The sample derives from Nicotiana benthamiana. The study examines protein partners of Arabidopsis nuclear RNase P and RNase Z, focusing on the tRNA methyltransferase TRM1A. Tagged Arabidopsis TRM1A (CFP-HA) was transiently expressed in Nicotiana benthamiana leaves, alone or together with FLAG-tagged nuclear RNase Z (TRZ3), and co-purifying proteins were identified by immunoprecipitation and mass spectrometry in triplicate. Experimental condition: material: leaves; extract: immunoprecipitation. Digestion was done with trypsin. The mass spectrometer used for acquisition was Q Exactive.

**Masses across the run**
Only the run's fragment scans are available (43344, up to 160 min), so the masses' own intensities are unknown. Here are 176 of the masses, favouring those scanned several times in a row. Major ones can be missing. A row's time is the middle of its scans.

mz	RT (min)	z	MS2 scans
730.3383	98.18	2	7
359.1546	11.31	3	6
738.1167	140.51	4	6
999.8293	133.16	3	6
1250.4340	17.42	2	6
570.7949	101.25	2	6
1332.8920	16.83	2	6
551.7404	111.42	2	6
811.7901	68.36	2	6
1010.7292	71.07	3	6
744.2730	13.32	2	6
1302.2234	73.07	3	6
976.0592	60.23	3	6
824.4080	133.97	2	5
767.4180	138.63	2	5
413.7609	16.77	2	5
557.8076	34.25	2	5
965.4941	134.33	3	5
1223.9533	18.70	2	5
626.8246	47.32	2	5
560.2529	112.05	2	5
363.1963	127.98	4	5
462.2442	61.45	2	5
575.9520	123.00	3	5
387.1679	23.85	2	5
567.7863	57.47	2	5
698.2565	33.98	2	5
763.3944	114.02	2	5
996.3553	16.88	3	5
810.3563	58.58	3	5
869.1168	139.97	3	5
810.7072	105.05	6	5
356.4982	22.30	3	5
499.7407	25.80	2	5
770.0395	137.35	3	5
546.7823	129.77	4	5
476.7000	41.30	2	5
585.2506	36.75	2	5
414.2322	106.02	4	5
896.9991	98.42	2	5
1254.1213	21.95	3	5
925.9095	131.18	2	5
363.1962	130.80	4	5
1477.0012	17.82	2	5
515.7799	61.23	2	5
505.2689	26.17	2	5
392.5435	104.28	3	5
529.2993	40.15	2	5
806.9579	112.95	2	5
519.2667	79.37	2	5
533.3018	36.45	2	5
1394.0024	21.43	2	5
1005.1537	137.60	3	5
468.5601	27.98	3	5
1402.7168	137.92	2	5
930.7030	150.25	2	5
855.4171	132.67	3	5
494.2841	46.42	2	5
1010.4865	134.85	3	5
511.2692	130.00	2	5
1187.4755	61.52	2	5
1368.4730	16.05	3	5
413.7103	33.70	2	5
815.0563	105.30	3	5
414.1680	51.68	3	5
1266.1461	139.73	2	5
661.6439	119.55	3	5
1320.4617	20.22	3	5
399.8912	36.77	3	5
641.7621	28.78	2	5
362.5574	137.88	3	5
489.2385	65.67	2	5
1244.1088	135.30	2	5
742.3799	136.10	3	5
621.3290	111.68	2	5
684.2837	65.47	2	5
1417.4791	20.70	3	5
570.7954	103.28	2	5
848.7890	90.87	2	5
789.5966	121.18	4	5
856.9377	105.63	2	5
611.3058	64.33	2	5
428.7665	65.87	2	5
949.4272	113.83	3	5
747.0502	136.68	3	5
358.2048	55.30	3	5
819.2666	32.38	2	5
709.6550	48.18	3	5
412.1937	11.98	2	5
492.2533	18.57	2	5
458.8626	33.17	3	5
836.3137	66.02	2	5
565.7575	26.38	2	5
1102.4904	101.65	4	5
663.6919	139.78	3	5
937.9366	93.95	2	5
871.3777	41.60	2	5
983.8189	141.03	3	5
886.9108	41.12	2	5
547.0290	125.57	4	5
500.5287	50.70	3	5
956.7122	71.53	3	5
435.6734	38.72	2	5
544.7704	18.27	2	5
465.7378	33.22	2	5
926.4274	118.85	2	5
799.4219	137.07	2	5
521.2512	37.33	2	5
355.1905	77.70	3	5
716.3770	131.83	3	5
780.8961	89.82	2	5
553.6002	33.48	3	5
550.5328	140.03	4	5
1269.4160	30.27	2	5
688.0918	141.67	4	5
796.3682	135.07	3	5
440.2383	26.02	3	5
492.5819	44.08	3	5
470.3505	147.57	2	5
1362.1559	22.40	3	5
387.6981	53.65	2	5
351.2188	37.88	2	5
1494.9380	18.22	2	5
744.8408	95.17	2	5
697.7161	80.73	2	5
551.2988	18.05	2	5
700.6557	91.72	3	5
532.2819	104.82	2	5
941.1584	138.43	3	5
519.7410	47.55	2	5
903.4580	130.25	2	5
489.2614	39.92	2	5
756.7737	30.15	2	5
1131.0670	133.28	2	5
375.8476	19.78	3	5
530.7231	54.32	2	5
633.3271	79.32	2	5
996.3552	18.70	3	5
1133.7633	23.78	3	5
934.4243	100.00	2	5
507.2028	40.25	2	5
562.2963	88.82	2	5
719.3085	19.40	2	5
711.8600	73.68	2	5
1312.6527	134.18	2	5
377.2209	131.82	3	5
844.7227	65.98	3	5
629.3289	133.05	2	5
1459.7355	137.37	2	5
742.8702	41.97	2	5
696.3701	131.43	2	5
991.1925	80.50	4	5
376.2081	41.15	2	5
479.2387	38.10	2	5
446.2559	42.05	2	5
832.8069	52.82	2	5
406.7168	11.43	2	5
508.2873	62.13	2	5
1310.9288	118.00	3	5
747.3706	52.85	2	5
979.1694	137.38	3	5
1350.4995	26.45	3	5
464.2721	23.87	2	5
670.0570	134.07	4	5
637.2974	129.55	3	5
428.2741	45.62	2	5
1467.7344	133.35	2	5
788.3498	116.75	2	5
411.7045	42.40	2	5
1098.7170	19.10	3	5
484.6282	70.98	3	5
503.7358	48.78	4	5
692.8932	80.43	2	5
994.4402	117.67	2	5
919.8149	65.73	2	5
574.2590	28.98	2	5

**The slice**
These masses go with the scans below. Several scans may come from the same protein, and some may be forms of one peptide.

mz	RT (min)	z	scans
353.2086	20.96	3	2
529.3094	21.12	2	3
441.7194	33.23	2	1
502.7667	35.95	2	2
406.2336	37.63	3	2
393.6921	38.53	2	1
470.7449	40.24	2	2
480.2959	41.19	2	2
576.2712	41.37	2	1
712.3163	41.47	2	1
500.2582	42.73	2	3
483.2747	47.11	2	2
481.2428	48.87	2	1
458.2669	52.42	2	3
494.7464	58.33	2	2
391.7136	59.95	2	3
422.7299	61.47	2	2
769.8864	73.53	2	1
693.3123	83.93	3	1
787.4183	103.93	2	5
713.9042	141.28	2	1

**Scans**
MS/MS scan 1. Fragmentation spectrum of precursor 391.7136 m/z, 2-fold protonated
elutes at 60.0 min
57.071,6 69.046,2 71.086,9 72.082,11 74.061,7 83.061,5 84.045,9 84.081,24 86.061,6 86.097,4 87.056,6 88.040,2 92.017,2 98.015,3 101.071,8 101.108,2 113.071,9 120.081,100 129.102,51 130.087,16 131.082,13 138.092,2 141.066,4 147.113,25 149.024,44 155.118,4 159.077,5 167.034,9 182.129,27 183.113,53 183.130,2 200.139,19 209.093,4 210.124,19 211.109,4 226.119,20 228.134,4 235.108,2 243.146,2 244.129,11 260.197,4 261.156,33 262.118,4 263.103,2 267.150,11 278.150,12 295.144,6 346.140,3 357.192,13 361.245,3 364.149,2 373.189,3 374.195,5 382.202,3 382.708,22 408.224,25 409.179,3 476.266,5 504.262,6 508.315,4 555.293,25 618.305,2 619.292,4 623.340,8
Peptide call: none found

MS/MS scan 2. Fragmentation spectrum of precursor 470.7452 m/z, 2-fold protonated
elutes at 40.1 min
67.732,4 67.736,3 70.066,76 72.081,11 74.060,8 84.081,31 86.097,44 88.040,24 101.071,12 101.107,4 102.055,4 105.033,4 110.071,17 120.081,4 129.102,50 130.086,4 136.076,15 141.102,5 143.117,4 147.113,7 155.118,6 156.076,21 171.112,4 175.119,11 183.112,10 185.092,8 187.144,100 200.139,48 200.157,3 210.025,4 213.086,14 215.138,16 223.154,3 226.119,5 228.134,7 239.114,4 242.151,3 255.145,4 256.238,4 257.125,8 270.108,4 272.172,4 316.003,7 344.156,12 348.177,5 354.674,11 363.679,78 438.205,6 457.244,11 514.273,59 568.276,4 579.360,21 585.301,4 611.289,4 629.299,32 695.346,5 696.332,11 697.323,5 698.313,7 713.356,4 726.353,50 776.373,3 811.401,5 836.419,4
Peptide call: TLPDGPNAR (prob. 99%)
Protein: Signal recognition particle subunit SRP68 (LOC104227583, A0A1U7WLK5, Nicotiana sylvestris)
Peaks accounted for:
- y1 +R, 175.119
- y5, 514.273
- y6 +D, 629.299
- y7 +P, 726.353
- y7²⁺, 363.679
- b2 +TL, 215.138
- y6-H2O, 611.289
- y7-H2O²⁺, 354.674
- a1, 74.060
- a2, 187.144
- int PD-CO, 185.092
- int PD, 213.086
- int PDG, 270.108
- immonium P, 70.066
- immonium L/I, 86.097
- immonium D, 88.040

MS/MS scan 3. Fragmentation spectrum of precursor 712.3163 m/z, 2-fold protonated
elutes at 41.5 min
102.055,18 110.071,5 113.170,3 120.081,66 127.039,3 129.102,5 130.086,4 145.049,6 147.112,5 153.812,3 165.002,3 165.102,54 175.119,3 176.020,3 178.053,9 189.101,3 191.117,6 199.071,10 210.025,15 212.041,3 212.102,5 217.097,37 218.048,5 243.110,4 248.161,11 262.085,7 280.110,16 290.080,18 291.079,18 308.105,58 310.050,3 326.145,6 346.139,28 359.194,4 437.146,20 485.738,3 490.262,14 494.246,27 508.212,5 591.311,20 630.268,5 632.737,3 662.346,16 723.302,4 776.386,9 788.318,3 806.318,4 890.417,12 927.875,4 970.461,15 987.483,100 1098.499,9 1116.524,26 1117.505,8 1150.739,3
Peptide call: FC[Carbamidomethyl]EPNNATNQTK (prob. 99%)
Protein: acyl-CoA hydrolase (LOC104243361, A0A1U7Y4F9, Nicotiana sylvestris)
Peaks accounted for:
- y1 +K, 147.112
- y2 +T, 248.161
- y4 +NQ, 490.262
- y5 +T, 591.311
- y6 +A, 662.346
- y7 +N, 776.386
- y8 +N, 890.417
- y9 +P, 987.483
- y9²⁺, 494.246
- y10 +E, 1116.524
- b2 +FC[Carbamidomethyl], 308.105
- b3 +E, 437.146
- y1-H2O, 129.102
- y1-NH3, 130.086
- y3-NH3, 359.194
- y9-NH3, 970.461
- y9-NH3²⁺, 485.738
- y10-H2O, 1098.499
- y11-NH3²⁺, 630.268
- a2, 280.110
- int PN, 212.102
- int NQ, 243.110
- int C[Carbamidomethyl]E-CO, 262.085
- int C[Carbamidomethyl]E, 290.080
- int PNN, 326.145
- immonium E, 102.055
- immonium F, 120.081

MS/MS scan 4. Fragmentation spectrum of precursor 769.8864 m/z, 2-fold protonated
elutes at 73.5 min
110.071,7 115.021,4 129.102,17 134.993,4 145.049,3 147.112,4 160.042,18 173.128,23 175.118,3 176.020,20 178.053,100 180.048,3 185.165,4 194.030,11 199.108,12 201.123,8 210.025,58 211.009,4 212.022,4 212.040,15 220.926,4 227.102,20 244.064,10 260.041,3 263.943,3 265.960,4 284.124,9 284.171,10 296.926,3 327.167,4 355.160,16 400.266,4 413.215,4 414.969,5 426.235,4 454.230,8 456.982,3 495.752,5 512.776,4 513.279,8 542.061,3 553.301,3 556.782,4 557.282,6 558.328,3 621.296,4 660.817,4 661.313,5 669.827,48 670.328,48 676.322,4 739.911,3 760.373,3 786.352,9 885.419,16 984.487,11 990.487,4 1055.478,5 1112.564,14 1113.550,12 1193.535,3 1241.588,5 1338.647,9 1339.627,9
Peptide call: SIPEGAVVC[Carbamidomethyl]NVEHK (prob. 99%)
Protein: 60S ribosomal protein L8 (LOC104220747, A0A1U7VYE1, Nicotiana sylvestris)
Peaks accounted for:
- y1 +K, 147.112
- y2 +H, 284.171
- y3 +E, 413.215
- y6 +C[Carbamidomethyl]NV, 786.352
- y7 +V, 885.419
- y8 +V, 984.487
- y10 +GA, 1112.564
- y10²⁺, 556.782
- y11 +E, 1241.588
- y11²⁺, 621.296
- y12 +P, 1338.647
- y12²⁺, 669.827
- b2 +SI, 201.123
- y1-H2O, 129.102
- y12-H2O²⁺, 660.817
- y12-NH3²⁺, 661.313
- a2, 173.128
- int PEG, 284.124
- int PEGA, 355.160
- int PEGAV, 454.230
- immonium H, 110.071
- y12²⁺ M+1, 670.328

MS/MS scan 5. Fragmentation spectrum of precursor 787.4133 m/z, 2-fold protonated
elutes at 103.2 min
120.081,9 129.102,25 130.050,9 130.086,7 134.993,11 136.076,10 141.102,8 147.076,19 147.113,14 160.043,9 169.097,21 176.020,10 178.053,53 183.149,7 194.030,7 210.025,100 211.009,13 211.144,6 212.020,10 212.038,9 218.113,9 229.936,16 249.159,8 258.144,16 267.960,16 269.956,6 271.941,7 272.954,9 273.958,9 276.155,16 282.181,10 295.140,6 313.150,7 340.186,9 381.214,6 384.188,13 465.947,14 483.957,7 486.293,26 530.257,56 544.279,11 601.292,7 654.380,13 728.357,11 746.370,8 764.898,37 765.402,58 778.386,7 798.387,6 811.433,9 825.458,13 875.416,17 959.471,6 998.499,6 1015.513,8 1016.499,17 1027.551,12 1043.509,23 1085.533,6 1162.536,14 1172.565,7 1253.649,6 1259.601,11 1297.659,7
Peptide call: none found

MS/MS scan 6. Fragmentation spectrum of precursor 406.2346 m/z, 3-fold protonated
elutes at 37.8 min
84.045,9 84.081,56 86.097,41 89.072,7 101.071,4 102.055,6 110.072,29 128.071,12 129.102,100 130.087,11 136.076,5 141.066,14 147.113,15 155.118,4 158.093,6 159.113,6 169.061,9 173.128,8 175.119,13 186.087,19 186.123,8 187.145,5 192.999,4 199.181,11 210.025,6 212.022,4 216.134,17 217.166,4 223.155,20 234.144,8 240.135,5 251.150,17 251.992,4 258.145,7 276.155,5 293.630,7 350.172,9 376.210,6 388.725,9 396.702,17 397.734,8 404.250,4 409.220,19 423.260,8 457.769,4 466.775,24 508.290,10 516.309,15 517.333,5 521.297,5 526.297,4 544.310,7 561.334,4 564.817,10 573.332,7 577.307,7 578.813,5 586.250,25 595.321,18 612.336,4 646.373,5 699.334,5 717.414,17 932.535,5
Peptide call: ANVSKAELKEK (prob. 99%)
Protein: 40S ribosomal protein S24 (LOC104237075, A0A1U7XRC3, Nicotiana sylvestris)
Peaks accounted for:
- y1 +K, 147.113
- y2 +E, 276.155
- y3 +K, 404.250
- y4 +L, 517.333
- y5 +E, 646.373
- y6 +A, 717.414
- y7²⁺ +K, 423.260
- y8 +S, 932.535
- y8²⁺, 466.775
- y9²⁺ +V, 516.309
- y10²⁺ +N, 573.332
- b2 +AN, 186.087
- y1-H2O, 129.102
- y1-NH3, 130.087
- y2-H2O, 258.145
- y8-H2O²⁺, 457.769
- y10-NH3²⁺, 564.817
- b2-NH3, 169.061
- a2, 158.093
- immonium E-H2O, 84.045
- immonium K-NH3, 84.081
- immonium L/I, 86.097
- immonium E, 102.055

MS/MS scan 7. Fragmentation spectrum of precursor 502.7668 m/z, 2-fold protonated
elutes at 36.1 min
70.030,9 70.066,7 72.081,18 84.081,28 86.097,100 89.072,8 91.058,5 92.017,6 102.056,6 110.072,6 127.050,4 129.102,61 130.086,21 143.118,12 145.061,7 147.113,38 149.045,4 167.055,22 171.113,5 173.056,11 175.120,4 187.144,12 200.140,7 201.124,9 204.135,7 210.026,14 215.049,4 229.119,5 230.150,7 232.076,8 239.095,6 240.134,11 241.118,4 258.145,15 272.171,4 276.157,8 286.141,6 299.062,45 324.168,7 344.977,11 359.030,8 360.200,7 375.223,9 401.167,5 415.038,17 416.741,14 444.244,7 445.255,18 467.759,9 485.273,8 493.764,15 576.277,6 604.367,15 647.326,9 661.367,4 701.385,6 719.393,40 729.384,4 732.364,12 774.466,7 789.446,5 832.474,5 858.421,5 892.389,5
Peptide call: N[Deamidated]GLDTKVEK (prob. 99%)
Protein: 40S ribosomal protein S24 (LOC104237075, A0A1U7XRC3, Nicotiana sylvestris)
Peaks accounted for:
- y1 +K, 147.113
- y2 +E, 276.157
- y3 +V, 375.223
- y5 +TK, 604.367
- y6 +D, 719.393
- y6²⁺, 360.200
- y7 +L, 832.474
- y7²⁺, 416.741
- y8²⁺ +G, 445.255
- b2 +N[Deamidated]G, 173.056
- b3 +L, 286.141
- b4 +D, 401.167
- b7 +TKV, 729.384
- b8 +E, 858.421
- y1-H2O, 129.102
- y1-NH3, 130.086
- y6-H2O, 701.385
- a2, 145.061
- a3, 258.145
- prec-H2O²⁺, 493.764
- int GL-CO, 143.118
- int GL, 171.113
- int LD-CO, 201.124
- int LD, 229.119
- int TK, 230.150
- int DTKV, 444.244
- immonium V, 72.081
- immonium K-NH3, 84.081
- immonium L/I, 86.097
- immonium E, 102.056

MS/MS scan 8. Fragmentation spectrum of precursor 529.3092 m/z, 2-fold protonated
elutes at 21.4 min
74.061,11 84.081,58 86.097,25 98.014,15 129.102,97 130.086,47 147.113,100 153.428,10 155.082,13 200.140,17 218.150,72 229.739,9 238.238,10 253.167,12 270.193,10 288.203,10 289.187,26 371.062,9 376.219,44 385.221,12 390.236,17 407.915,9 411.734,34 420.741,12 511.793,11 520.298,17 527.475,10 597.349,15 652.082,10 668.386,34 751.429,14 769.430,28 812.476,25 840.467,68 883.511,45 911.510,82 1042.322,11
Peptide call: LRGQAAATAAK (prob. 99%)
Protein: 60S ribosomal protein L8 (LOC104220747, A0A1U7VYE1, Nicotiana sylvestris)
Peaks accounted for:
- y1 +K, 147.113
- y2 +A, 218.150
- y3 +A, 289.187
- y4 +T, 390.236
- b2 +LR, 270.193
- b6, 597.349
- b7 +A, 668.386
- b8 +T, 769.430
- b8²⁺, 385.221
- b9 +A, 840.467
- b9²⁺, 420.741
- b10 +A, 911.510
- y1-H2O, 129.102
- y1-NH3, 130.086
- y2-H2O, 200.140
- b2-NH3, 253.167
- b8-H2O, 751.429
- b8-H2O²⁺, 376.219
- b9-H2O²⁺, 411.734
- a9, 812.476
- a10, 883.511
- immonium T, 74.061
- immonium K-NH3, 84.081
- immonium L/I, 86.097

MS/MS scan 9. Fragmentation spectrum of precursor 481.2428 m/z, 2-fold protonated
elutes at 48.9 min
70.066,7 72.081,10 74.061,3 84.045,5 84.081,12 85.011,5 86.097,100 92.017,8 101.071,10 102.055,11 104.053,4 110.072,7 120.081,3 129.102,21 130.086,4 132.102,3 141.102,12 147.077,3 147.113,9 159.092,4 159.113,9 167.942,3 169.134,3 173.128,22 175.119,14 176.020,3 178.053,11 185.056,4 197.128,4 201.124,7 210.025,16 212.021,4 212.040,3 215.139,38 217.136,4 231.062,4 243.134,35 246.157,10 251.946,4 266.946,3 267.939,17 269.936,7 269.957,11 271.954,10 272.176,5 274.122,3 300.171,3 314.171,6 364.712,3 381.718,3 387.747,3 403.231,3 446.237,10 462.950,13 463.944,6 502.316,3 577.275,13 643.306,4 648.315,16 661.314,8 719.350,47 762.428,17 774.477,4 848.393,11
Peptide call: LEAAMAEAR (prob. 99%)
Protein: Signal recognition particle subunit SRP68 (LOC104227583, A0A1U7WLK5, Nicotiana sylvestris)
Peaks accounted for:
- y1 +R, 175.119
- y2 +A, 246.157
- y4 +AE, 446.237
- y5 +M, 577.275
- y6 +A, 648.315
- y7 +A, 719.350
- y8 +E, 848.393
- b2 +LE, 243.134
- b3 +A, 314.171
- a2, 215.139
- int AAM, 274.122
- immonium E-H2O, 84.045
- immonium L/I, 86.097
- immonium E, 102.055
- immonium M, 104.053

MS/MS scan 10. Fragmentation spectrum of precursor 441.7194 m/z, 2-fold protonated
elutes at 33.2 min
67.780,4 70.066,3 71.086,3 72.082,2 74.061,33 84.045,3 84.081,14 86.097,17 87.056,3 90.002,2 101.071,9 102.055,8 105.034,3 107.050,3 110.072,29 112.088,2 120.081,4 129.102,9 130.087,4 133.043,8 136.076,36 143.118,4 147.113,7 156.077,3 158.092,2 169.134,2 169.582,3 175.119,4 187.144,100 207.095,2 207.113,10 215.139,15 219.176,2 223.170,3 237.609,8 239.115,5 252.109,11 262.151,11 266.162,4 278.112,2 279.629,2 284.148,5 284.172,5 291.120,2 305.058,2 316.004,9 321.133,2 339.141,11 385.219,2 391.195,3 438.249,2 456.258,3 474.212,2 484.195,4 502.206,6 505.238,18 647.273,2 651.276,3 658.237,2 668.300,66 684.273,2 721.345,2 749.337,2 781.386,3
Peptide call: TLYNESR (prob. 99%)
Protein: Signal recognition particle subunit SRP68 (LOC104227583, A0A1U7WLK5, Nicotiana sylvestris)
Peaks accounted for:
- y1 +R, 175.119
- y2 +S, 262.151
- y3 +E, 391.195
- y4 +N, 505.238
- y5 +Y, 668.300
- y6 +L, 781.386
- b2 +TL, 215.139
- y1-NH3, 158.092
- y5-NH3, 651.276
- a1, 74.061
- a2, 187.144
- int YN, 278.112
- immonium E-H2O, 84.045
- immonium L/I, 86.097
- immonium N, 87.056
- immonium E, 102.055
- immonium R-NH3, 112.088
- immonium Y, 136.076

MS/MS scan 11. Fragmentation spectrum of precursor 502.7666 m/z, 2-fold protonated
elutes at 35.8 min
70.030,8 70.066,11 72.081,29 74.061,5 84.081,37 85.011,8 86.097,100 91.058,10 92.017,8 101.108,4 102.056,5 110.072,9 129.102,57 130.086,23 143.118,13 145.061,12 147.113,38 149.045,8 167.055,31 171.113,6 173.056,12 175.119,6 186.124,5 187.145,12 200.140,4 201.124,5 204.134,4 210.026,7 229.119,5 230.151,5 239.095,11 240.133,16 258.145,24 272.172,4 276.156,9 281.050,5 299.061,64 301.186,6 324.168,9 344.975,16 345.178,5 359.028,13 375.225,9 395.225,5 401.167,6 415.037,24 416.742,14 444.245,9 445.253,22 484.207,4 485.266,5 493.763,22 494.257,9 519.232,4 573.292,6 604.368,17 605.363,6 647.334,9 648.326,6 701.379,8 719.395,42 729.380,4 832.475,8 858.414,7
Same precursor as scan 7 and at about the same time. The peaks in common include scan 7's y1, y2, y3, y5, y6, y7, y7²⁺ and y8²⁺.
Peptide call: N[Deamidated]GLDTKVEK (prob. 99%)
Protein: 40S ribosomal protein S24 (LOC104237075, A0A1U7XRC3, Nicotiana sylvestris)
Peaks accounted for:
- y1 +K, 147.113
- y2 +E, 276.156
- y3 +V, 375.225
- y5 +TK, 604.368
- y6 +D, 719.395
- y7 +L, 832.475
- y7²⁺, 416.742
- y8²⁺ +G, 445.253
- b2 +N[Deamidated]G, 173.056
- b4 +LD, 401.167
- b7 +TKV, 729.380
- b8 +E, 858.414
- y1-H2O, 129.102
- y1-NH3, 130.086
- y6-H2O, 701.379
- b5-H2O, 484.207
- a2, 145.061
- a3, 258.145
- prec-H2O²⁺, 493.763
- prec-NH3²⁺, 494.257
- int GL-CO, 143.118
- int GL, 171.113
- int LD-CO, 201.124
- int LD, 229.119
- int TK, 230.151
- int DTK, 345.178
- int DTKV, 444.245
- immonium V, 72.081
- immonium T, 74.061
- immonium K-NH3, 84.081
- immonium L/I, 86.097
- immonium K, 101.108
- immonium E, 102.056

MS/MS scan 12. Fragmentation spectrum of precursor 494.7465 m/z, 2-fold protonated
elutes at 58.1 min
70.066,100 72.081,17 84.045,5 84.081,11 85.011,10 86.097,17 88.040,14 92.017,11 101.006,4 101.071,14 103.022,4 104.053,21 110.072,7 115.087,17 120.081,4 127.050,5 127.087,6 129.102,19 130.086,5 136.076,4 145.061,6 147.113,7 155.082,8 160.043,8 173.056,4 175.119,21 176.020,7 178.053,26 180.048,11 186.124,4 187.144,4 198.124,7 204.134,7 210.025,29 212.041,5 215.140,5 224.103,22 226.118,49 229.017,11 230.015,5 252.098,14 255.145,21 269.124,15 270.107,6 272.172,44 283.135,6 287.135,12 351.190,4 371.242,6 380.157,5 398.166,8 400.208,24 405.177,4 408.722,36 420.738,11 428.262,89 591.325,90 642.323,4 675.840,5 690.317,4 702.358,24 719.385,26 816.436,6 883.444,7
Peptide call: DGPQYGVPR (prob. 99%)
Protein: Guanine nucleotide-binding protein subunit beta-like protein (LOC104225937, A0A1U7WN71, Nicotiana sylvestris)
Peaks accounted for:
- y1 +R, 175.119
- y2 +P, 272.172
- y3 +V, 371.242
- y4 +G, 428.262
- y5 +Y, 591.325
- y6 +Q, 719.385
- y7 +P, 816.436
- y7²⁺, 408.722
- b2 +DG, 173.056
- b3 +P, 270.107
- b4 +Q, 398.166
- y2-NH3, 255.145
- y6-NH3, 702.358
- y7-NH3²⁺, 400.208
- b3-H2O, 252.098
- b4-H2O, 380.157
- a1, 88.040
- a2, 145.061
- int GP-CO, 127.087
- int GP, 155.082
- int PQ-CO, 198.124
- int PQ, 226.118
- int PQYGVP, 642.323
- immonium P, 70.066
- immonium V, 72.081
- immonium Q-NH3, 84.045
- immonium Q, 101.071
- immonium Y, 136.076

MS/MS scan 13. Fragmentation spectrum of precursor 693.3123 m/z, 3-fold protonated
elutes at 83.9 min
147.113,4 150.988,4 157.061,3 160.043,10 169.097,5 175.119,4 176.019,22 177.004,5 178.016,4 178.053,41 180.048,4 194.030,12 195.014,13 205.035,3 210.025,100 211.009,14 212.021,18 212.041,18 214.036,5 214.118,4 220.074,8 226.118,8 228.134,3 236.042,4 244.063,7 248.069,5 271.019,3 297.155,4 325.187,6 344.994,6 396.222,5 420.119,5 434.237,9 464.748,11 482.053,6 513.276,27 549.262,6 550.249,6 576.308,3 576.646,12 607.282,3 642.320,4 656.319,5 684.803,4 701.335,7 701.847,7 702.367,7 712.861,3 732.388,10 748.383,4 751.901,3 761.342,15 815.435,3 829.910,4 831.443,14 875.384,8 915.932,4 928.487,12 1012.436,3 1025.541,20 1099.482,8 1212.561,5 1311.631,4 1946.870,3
Peptide call: C[Carbamidomethyl]SGDYAIVISHNPDN[Deamidated]GTTR (prob. 99%)
Protein: 60S ribosomal protein L8 (LOC104220747, A0A1U7VYE1, Nicotiana sylvestris)
Peaks accounted for:
- y1 +R, 175.119
- y4 +GTT, 434.237
- y5 +N[Deamidated], 549.262
- y7 +PD, 761.342
- y8 +N, 875.384
- y9 +H, 1012.436
- y10 +S, 1099.482
- y11 +I, 1212.561
- y12 +V, 1311.631
- y12²⁺, 656.319
- y13²⁺ +I, 712.861
- y14²⁺ +A, 748.383
- y15²⁺ +Y, 829.910
- y17²⁺ +GD, 915.932
- b2 +C[Carbamidomethyl]S, 248.069
- b4 +GD, 420.119
- a2, 220.074

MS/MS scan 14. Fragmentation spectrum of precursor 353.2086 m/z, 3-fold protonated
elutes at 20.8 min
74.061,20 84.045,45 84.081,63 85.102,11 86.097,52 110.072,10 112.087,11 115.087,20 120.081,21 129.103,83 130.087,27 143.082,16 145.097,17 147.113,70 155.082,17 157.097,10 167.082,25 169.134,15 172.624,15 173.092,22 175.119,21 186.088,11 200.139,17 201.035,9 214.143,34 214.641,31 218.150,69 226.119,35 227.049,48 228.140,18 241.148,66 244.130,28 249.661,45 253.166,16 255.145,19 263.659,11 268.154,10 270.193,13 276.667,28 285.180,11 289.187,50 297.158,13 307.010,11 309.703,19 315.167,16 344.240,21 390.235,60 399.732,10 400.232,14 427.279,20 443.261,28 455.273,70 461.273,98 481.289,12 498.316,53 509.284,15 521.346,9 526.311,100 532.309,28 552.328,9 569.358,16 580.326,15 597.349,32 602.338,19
Same neutral mass as scan 8, in a different charge state. Shared peaks include that scan's b2, b6, y1, y2, y3 and y4.
Peptide call: LRGQAAATAAK (prob. 99%)
Protein: 60S ribosomal protein L8 (LOC104220747, A0A1U7VYE1, Nicotiana sylvestris)
Peaks accounted for:
- y1 +K, 147.113
- y1²⁺, 74.061
- y2 +A, 218.150
- y3 +A, 289.187
- y3²⁺, 145.097
- y4 +T, 390.235
- y5 +A, 461.273
- y6 +A, 532.309
- b2 +LR, 270.193
- b4 +GQ, 455.273
- b4²⁺, 228.140
- b5 +A, 526.311
- b5²⁺, 263.659
- b6 +A, 597.349
- y1-H2O, 129.103
- y1-NH3, 130.087
- y2-H2O, 200.139
- y5-H2O, 443.261
- b2-NH3, 253.166
- b5-NH3, 509.284
- b5-NH3²⁺, 255.145
- b6-NH3, 580.326
- a4, 427.279
- a5, 498.316
- int AA-CO, 115.087
- int AA, 143.082
- int AT-H2O, 155.082
- int AT, 173.092
- int GQ, 186.088
- int AAT-H2O, 226.119
- int AAT, 244.130
- int AAAT, 315.167
- immonium Q-NH3, 84.045
- immonium K-NH3, 84.081
- immonium L/I, 86.097
- immonium R-NH3, 112.087

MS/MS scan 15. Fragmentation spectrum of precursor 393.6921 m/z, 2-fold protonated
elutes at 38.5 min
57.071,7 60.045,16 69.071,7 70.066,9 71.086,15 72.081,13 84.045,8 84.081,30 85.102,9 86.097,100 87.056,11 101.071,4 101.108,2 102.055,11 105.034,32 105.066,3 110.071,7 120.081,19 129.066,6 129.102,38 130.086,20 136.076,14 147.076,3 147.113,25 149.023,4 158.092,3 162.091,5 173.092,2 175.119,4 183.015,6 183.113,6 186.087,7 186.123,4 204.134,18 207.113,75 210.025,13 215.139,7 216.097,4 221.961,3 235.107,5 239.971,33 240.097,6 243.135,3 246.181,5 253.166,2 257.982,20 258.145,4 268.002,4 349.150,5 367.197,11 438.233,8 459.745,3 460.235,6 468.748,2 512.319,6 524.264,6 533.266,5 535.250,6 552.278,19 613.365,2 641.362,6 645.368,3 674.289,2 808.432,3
Peptide call: SFNAYGK (prob. 99%)
Protein: 60S ribosomal protein L13 (LOC107822051, A0A1S4CSN1, Nicotiana tabacum)
Peaks accounted for:
- y1 +K, 147.113
- y2 +G, 204.134
- y3 +Y, 367.197
- y4 +A, 438.233
- y5 +N, 552.278
- b2 +SF, 235.107
- b3 +N, 349.150
- y1-H2O, 129.102
- y1-NH3, 130.086
- y2-H2O, 186.123
- y5-NH3, 535.250
- a1, 60.045
- a2, 207.113
- immonium K-NH3, 84.081
- immonium N, 87.056
- immonium K, 101.108
- immonium F, 120.081
- immonium Y, 136.076

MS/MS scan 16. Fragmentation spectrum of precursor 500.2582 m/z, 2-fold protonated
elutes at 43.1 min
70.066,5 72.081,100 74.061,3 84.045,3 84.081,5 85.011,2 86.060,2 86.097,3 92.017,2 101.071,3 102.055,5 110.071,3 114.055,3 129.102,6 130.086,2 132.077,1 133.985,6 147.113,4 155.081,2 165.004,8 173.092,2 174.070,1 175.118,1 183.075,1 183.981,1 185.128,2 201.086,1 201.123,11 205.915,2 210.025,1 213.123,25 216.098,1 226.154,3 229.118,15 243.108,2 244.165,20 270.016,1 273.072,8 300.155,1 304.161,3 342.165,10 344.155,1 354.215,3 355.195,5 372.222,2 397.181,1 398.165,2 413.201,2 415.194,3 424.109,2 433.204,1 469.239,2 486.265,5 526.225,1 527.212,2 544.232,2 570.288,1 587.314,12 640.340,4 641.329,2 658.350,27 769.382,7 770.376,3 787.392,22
Peptide call: [Acetyl]-AVEATNQPK (prob. 99%)
Protein: Eukaryotic translation initiation factor 3 subunit G (LOC104243706, A0A1U7Y281, Nicotiana sylvestris)
Peaks accounted for:
- y1 +K, 147.113
- y2 +P, 244.165
- y3 +Q, 372.222
- y4 +N, 486.265
- y5 +T, 587.314
- y6 +A, 658.350
- y7 +E, 787.392
- b1 +[Acetyl]-A, 114.055
- b2 +V, 213.123
- b3 +E, 342.165
- b4 +A, 413.201
- y1-H2O, 129.102
- y1-NH3, 130.086
- y2-H2O, 226.154
- y3-H2O, 354.215
- y3-NH3, 355.195
- y4-NH3, 469.239
- y5-NH3, 570.288
- y6-H2O, 640.340
- y6-NH3, 641.329
- y7-H2O, 769.382
- a1, 86.060
- a2, 185.128
- int AT-H2O, 155.081
- int AT, 173.092
- int EA-H2O, 183.075
- int EA, 201.086
- int VE-CO, 201.123
- int TN, 216.098
- int VE, 229.118
- int NQ, 243.108
- int VEA, 300.155
- int TNQ, 344.155
- int ATNQ, 415.194
- immonium P, 70.066
- immonium V, 72.081
- immonium T, 74.061
- immonium E-H2O, 84.045
- immonium K-NH3, 84.081
- immonium Q, 101.071
- immonium E, 102.055

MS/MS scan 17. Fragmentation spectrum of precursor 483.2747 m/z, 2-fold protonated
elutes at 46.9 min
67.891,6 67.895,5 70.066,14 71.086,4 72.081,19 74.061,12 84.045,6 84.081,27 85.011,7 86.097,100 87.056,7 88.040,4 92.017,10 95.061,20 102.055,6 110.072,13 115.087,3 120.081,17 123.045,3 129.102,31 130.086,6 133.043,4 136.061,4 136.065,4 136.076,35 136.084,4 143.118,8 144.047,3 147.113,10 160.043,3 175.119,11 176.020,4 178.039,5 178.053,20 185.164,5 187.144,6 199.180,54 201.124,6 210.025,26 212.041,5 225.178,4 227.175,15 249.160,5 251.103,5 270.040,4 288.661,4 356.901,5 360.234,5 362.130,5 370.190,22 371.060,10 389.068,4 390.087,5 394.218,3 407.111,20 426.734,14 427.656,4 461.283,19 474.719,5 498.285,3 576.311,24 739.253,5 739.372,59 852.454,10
Peptide call: LLYDTKGR (prob. 99%)
Protein: 40S ribosomal protein S4 (LOC104232907, A0A1U7X0Z2, Nicotiana sylvestris)
Peaks accounted for:
- y1 +R, 175.119
- y3 +KG, 360.234
- y4 +T, 461.283
- y5 +D, 576.311
- y5²⁺, 288.661
- y6 +Y, 739.372
- y6²⁺, 370.190
- y7 +L, 852.454
- y7²⁺, 426.734
- b2 +LL, 227.175
- a2, 199.180
- immonium T, 74.061
- immonium K-NH3, 84.081
- immonium L/I, 86.097
- immonium D, 88.040
- immonium Y, 136.076

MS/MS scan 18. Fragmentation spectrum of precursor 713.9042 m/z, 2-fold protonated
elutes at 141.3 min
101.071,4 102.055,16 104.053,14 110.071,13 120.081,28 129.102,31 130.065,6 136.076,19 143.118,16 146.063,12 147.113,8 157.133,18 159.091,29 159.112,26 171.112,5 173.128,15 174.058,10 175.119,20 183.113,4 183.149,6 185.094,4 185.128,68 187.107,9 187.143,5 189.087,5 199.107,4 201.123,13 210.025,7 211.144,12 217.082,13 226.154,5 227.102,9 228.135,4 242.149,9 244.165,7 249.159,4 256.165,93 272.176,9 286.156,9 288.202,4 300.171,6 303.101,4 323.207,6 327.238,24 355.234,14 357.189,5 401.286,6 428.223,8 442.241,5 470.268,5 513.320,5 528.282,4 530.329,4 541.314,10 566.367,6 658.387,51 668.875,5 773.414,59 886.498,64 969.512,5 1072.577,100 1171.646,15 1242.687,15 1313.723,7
Peptide call: IAAVWLDGAELLR (prob. 99%)
Protein: Peptide-N4-(N-acetyl-beta- glucosaminyl)asparagine amidase A-like (LOC104220039, A0A1U7W3D8, Nicotiana sylvestris)
Peaks accounted for:
- y1 +R, 175.119
- y2 +L, 288.202
- y3 +L, 401.286
- y4 +E, 530.329
- y6 +GA, 658.387
- y7 +D, 773.414
- y8 +L, 886.498
- y9 +W, 1072.577
- y10 +V, 1171.646
- y11 +A, 1242.687
- y12 +A, 1313.723
- b2 +IA, 185.128
- b3 +A, 256.165
- b4 +V, 355.234
- b5 +W, 541.314
- y9-NH3²⁺, 528.282
- a2, 157.133
- a4, 327.238
- a5, 513.320
- int AV-CO, 143.118
- int AV, 171.112
- int AAV, 242.149
- int WL-CO, 272.176
- int VW, 286.156
- int WL, 300.171
- int AVW, 357.189
- immonium E, 102.055
- immonium W, 159.091

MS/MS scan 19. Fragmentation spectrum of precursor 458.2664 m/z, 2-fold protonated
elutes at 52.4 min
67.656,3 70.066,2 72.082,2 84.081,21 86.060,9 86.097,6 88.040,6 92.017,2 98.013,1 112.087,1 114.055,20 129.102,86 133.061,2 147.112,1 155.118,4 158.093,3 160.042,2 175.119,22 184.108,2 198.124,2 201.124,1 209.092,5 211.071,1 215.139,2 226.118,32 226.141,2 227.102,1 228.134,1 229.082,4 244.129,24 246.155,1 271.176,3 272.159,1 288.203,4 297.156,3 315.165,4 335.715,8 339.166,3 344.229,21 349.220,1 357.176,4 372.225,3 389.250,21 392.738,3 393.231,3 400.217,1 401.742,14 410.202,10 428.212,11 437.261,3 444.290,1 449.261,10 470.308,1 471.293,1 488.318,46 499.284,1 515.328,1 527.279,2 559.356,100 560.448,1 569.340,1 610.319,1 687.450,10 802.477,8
Peptide call: [Acetyl]-ADKAVTIR (prob. 99%)
Protein: 40S ribosomal protein S24 (LOC104237075, A0A1U7XRC3, Nicotiana sylvestris)
Peaks accounted for:
- y1 +R, 175.119
- y2 +I, 288.203
- y3 +T, 389.250
- y4 +V, 488.318
- y5 +A, 559.356
- y6 +K, 687.450
- y6²⁺, 344.229
- y7 +D, 802.477
- y7²⁺, 401.742
- b1 +[Acetyl]-A, 114.055
- b2 +D, 229.082
- b3 +K, 357.176
- b4 +A, 428.212
- b5 +V, 527.279
- y1-NH3, 158.093
- y2-NH3, 271.176
- y3-NH3, 372.225
- y4-H2O, 470.308
- y4-NH3, 471.293
- y6-NH3²⁺, 335.715
- y7-H2O²⁺, 392.738
- y7-NH3²⁺, 393.231
- b2-H2O, 211.071
- b3-H2O, 339.166
- b4-H2O, 410.202
- b6-H2O, 610.319
- a1, 86.060
- a4, 400.217
- a5, 499.284
- prec-H2O²⁺, 449.261
- int VT, 201.124
- int TI, 215.139
- int DK, 244.129
- int AVT, 272.159
- int DKA, 315.165
- immonium V, 72.082
- immonium K-NH3, 84.081
- immonium L/I, 86.097
- immonium D, 88.040
- immonium R-NH3, 112.087

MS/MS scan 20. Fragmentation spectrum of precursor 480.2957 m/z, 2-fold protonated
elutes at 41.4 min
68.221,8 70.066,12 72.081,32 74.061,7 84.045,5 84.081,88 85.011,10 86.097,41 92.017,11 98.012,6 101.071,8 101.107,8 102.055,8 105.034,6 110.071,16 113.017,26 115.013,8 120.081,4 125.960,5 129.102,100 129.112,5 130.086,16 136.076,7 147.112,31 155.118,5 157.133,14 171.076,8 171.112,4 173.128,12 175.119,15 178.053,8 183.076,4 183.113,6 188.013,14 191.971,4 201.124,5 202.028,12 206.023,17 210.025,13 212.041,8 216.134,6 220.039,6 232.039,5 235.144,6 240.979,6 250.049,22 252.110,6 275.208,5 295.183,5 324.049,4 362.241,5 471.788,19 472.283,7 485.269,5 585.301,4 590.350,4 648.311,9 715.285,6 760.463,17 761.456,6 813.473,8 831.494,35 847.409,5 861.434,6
Peptide call: KAGIDLSKK (prob. 90%)
Protein: Large ribosomal subunit protein bL28c (RPL28, P30956, Nicotiana tabacum)
Peaks accounted for:
- y1 +K, 147.112
- y2 +K, 275.208
- y3 +S, 362.241
- y5 +DL, 590.350
- y7 +GI, 760.463
- y8 +A, 831.494
- b5, 485.269
- b8 +LSK, 813.473
- y1-H2O, 129.102
- y1-NH3, 130.086
- b2-NH3, 183.113
- a1, 101.107
- prec-NH3²⁺, 471.788
- immonium K-NH3, 84.081
- immonium L/I, 86.097

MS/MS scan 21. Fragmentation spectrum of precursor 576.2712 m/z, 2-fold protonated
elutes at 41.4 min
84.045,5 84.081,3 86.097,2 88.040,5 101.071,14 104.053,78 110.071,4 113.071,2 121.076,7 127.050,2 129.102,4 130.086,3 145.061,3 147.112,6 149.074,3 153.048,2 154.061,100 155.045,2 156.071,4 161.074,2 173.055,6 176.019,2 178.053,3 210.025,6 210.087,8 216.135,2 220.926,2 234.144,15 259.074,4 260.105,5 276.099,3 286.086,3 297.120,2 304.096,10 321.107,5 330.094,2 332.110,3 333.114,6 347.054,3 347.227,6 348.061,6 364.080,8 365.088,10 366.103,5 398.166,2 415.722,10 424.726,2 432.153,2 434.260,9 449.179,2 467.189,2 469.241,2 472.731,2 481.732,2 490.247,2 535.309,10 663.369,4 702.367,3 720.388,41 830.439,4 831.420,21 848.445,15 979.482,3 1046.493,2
Peptide call: DGMQGQTSLSK (prob. 99%)
Protein: Clathrin assembly protein At2g25430 (LOC104211728, A0A1U7UY85, Nicotiana sylvestris)
Peaks accounted for:
- y1 +K, 147.112
- y2 +S, 234.144
- y3 +L, 347.227
- y4 +S, 434.260
- y5 +T, 535.309
- y6 +Q, 663.369
- y7 +G, 720.388
- y8 +Q, 848.445
- y8²⁺, 424.726
- y9 +M, 979.482
- y9²⁺, 490.247
- b2 +DG, 173.055
- b3 +M, 304.096
- b4 +Q, 432.153
- y1-H2O, 129.102
- y1-NH3, 130.086
- y2-H2O, 216.135
- y8-H2O, 830.439
- y8-NH3, 831.420
- y8-H2O²⁺, 415.722
- y9-NH3²⁺, 481.732
- b2-H2O, 155.045
- b3-H2O, 286.086
- a1, 88.040
- a2, 145.061
- a3, 276.099
- int MQ, 260.105
- immonium Q-NH3, 84.045
- immonium K-NH3, 84.081
- immonium L/I, 86.097
- immonium Q, 101.071
- immonium M, 104.053

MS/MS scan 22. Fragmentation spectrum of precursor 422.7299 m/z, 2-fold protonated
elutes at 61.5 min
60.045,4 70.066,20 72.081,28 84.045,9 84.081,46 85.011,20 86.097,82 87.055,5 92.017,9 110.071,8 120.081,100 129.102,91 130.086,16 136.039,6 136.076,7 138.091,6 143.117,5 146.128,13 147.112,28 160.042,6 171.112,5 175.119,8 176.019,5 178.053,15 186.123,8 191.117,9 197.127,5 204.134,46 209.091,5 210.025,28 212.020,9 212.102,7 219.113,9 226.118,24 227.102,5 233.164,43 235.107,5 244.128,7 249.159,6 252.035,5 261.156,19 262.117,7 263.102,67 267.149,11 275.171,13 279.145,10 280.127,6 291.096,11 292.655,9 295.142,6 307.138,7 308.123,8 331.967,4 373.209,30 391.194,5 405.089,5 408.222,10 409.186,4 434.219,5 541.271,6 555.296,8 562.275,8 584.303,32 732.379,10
Peptide call: not identified

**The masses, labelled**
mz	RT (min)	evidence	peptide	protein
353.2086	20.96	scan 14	LRGQAAATAAK	60S ribosomal protein L8 (A0A1U7VYE1)
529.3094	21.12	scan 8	LRGQAAATAAK	60S ribosomal protein L8 (A0A1U7VYE1)
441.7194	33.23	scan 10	TLYNESR	Signal recognition particle subunit SRP68 (A0A1U7WLK5)
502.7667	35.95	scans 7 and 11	N[Deamidated]GLDTKVEK	40S ribosomal protein S24 (A0A1U7XRC3)
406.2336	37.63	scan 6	ANVSKAELKEK	40S ribosomal protein S24 (A0A1U7XRC3)
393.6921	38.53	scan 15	SFNAYGK	60S ribosomal protein L13 (A0A1S4CSN1)
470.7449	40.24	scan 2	TLPDGPNAR	Signal recognition particle subunit SRP68 (A0A1U7WLK5)
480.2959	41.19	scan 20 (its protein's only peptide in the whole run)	KAGIDLSKK	RPL28 (rests on one peptide)
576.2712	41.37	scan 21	DGMQGQTSLSK	Clathrin assembly protein At2g25430 (A0A1U7UY85)
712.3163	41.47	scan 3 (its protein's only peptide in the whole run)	FC[Carbamidomethyl]EPNNATNQTK	acyl-CoA hydrolase (A0A1U7Y4F9) (rests on one peptide)
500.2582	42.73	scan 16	[Acetyl]-AVEATNQPK	Eukaryotic translation initiation factor 3 subunit G (A0A1U7Y281)
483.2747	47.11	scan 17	LLYDTKGR	40S ribosomal protein S4 (A0A1U7X0Z2)
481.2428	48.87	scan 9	LEAAMAEAR	Signal recognition particle subunit SRP68 (A0A1U7WLK5)
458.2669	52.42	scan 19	[Acetyl]-ADKAVTIR	40S ribosomal protein S24 (A0A1U7XRC3)
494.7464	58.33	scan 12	DGPQYGVPR	Guanine nucleotide-binding protein subunit beta-like protein (A0A1U7WN71)
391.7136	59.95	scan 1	unknown	-
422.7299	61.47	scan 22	unknown	-
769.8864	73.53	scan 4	SIPEGAVVC[Carbamidomethyl]NVEHK	60S ribosomal protein L8 (A0A1U7VYE1)
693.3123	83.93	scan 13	C[Carbamidomethyl]SGDYAIVISHNPDN[Deamidated]GTTR	60S ribosomal protein L8 (A0A1U7VYE1)
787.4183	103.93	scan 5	unknown	-
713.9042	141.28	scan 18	IAAVWLDGAELLR	Peptide-N4-(N-acetyl-beta- glucosaminyl)asparagine amidase A-like (A0A1U7W3D8)

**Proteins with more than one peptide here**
- Scans 2, 9 and 10: 3 peptides of Signal recognition particle subunit SRP68 (LOC104227583, A0A1U7WLK5, Nicotiana sylvestris). These scans cover residues 113-121, 250-258 and 488-494 of its 603 residues.
- Scans 4, 8, 13 and 14: 3 peptides of 60S ribosomal protein L8 (LOC104220747, A0A1U7VYE1, Nicotiana sylvestris). These scans cover residues 106-119, 129-147 and 246-256 of its 260 residues.
- Scans 6, 7, 11 and 19: 3 peptides of 40S ribosomal protein S24 (LOC104237075, A0A1U7XRC3, Nicotiana sylvestris). These scans cover residues 2-9, 34-44 and 96-104 of its 133 residues.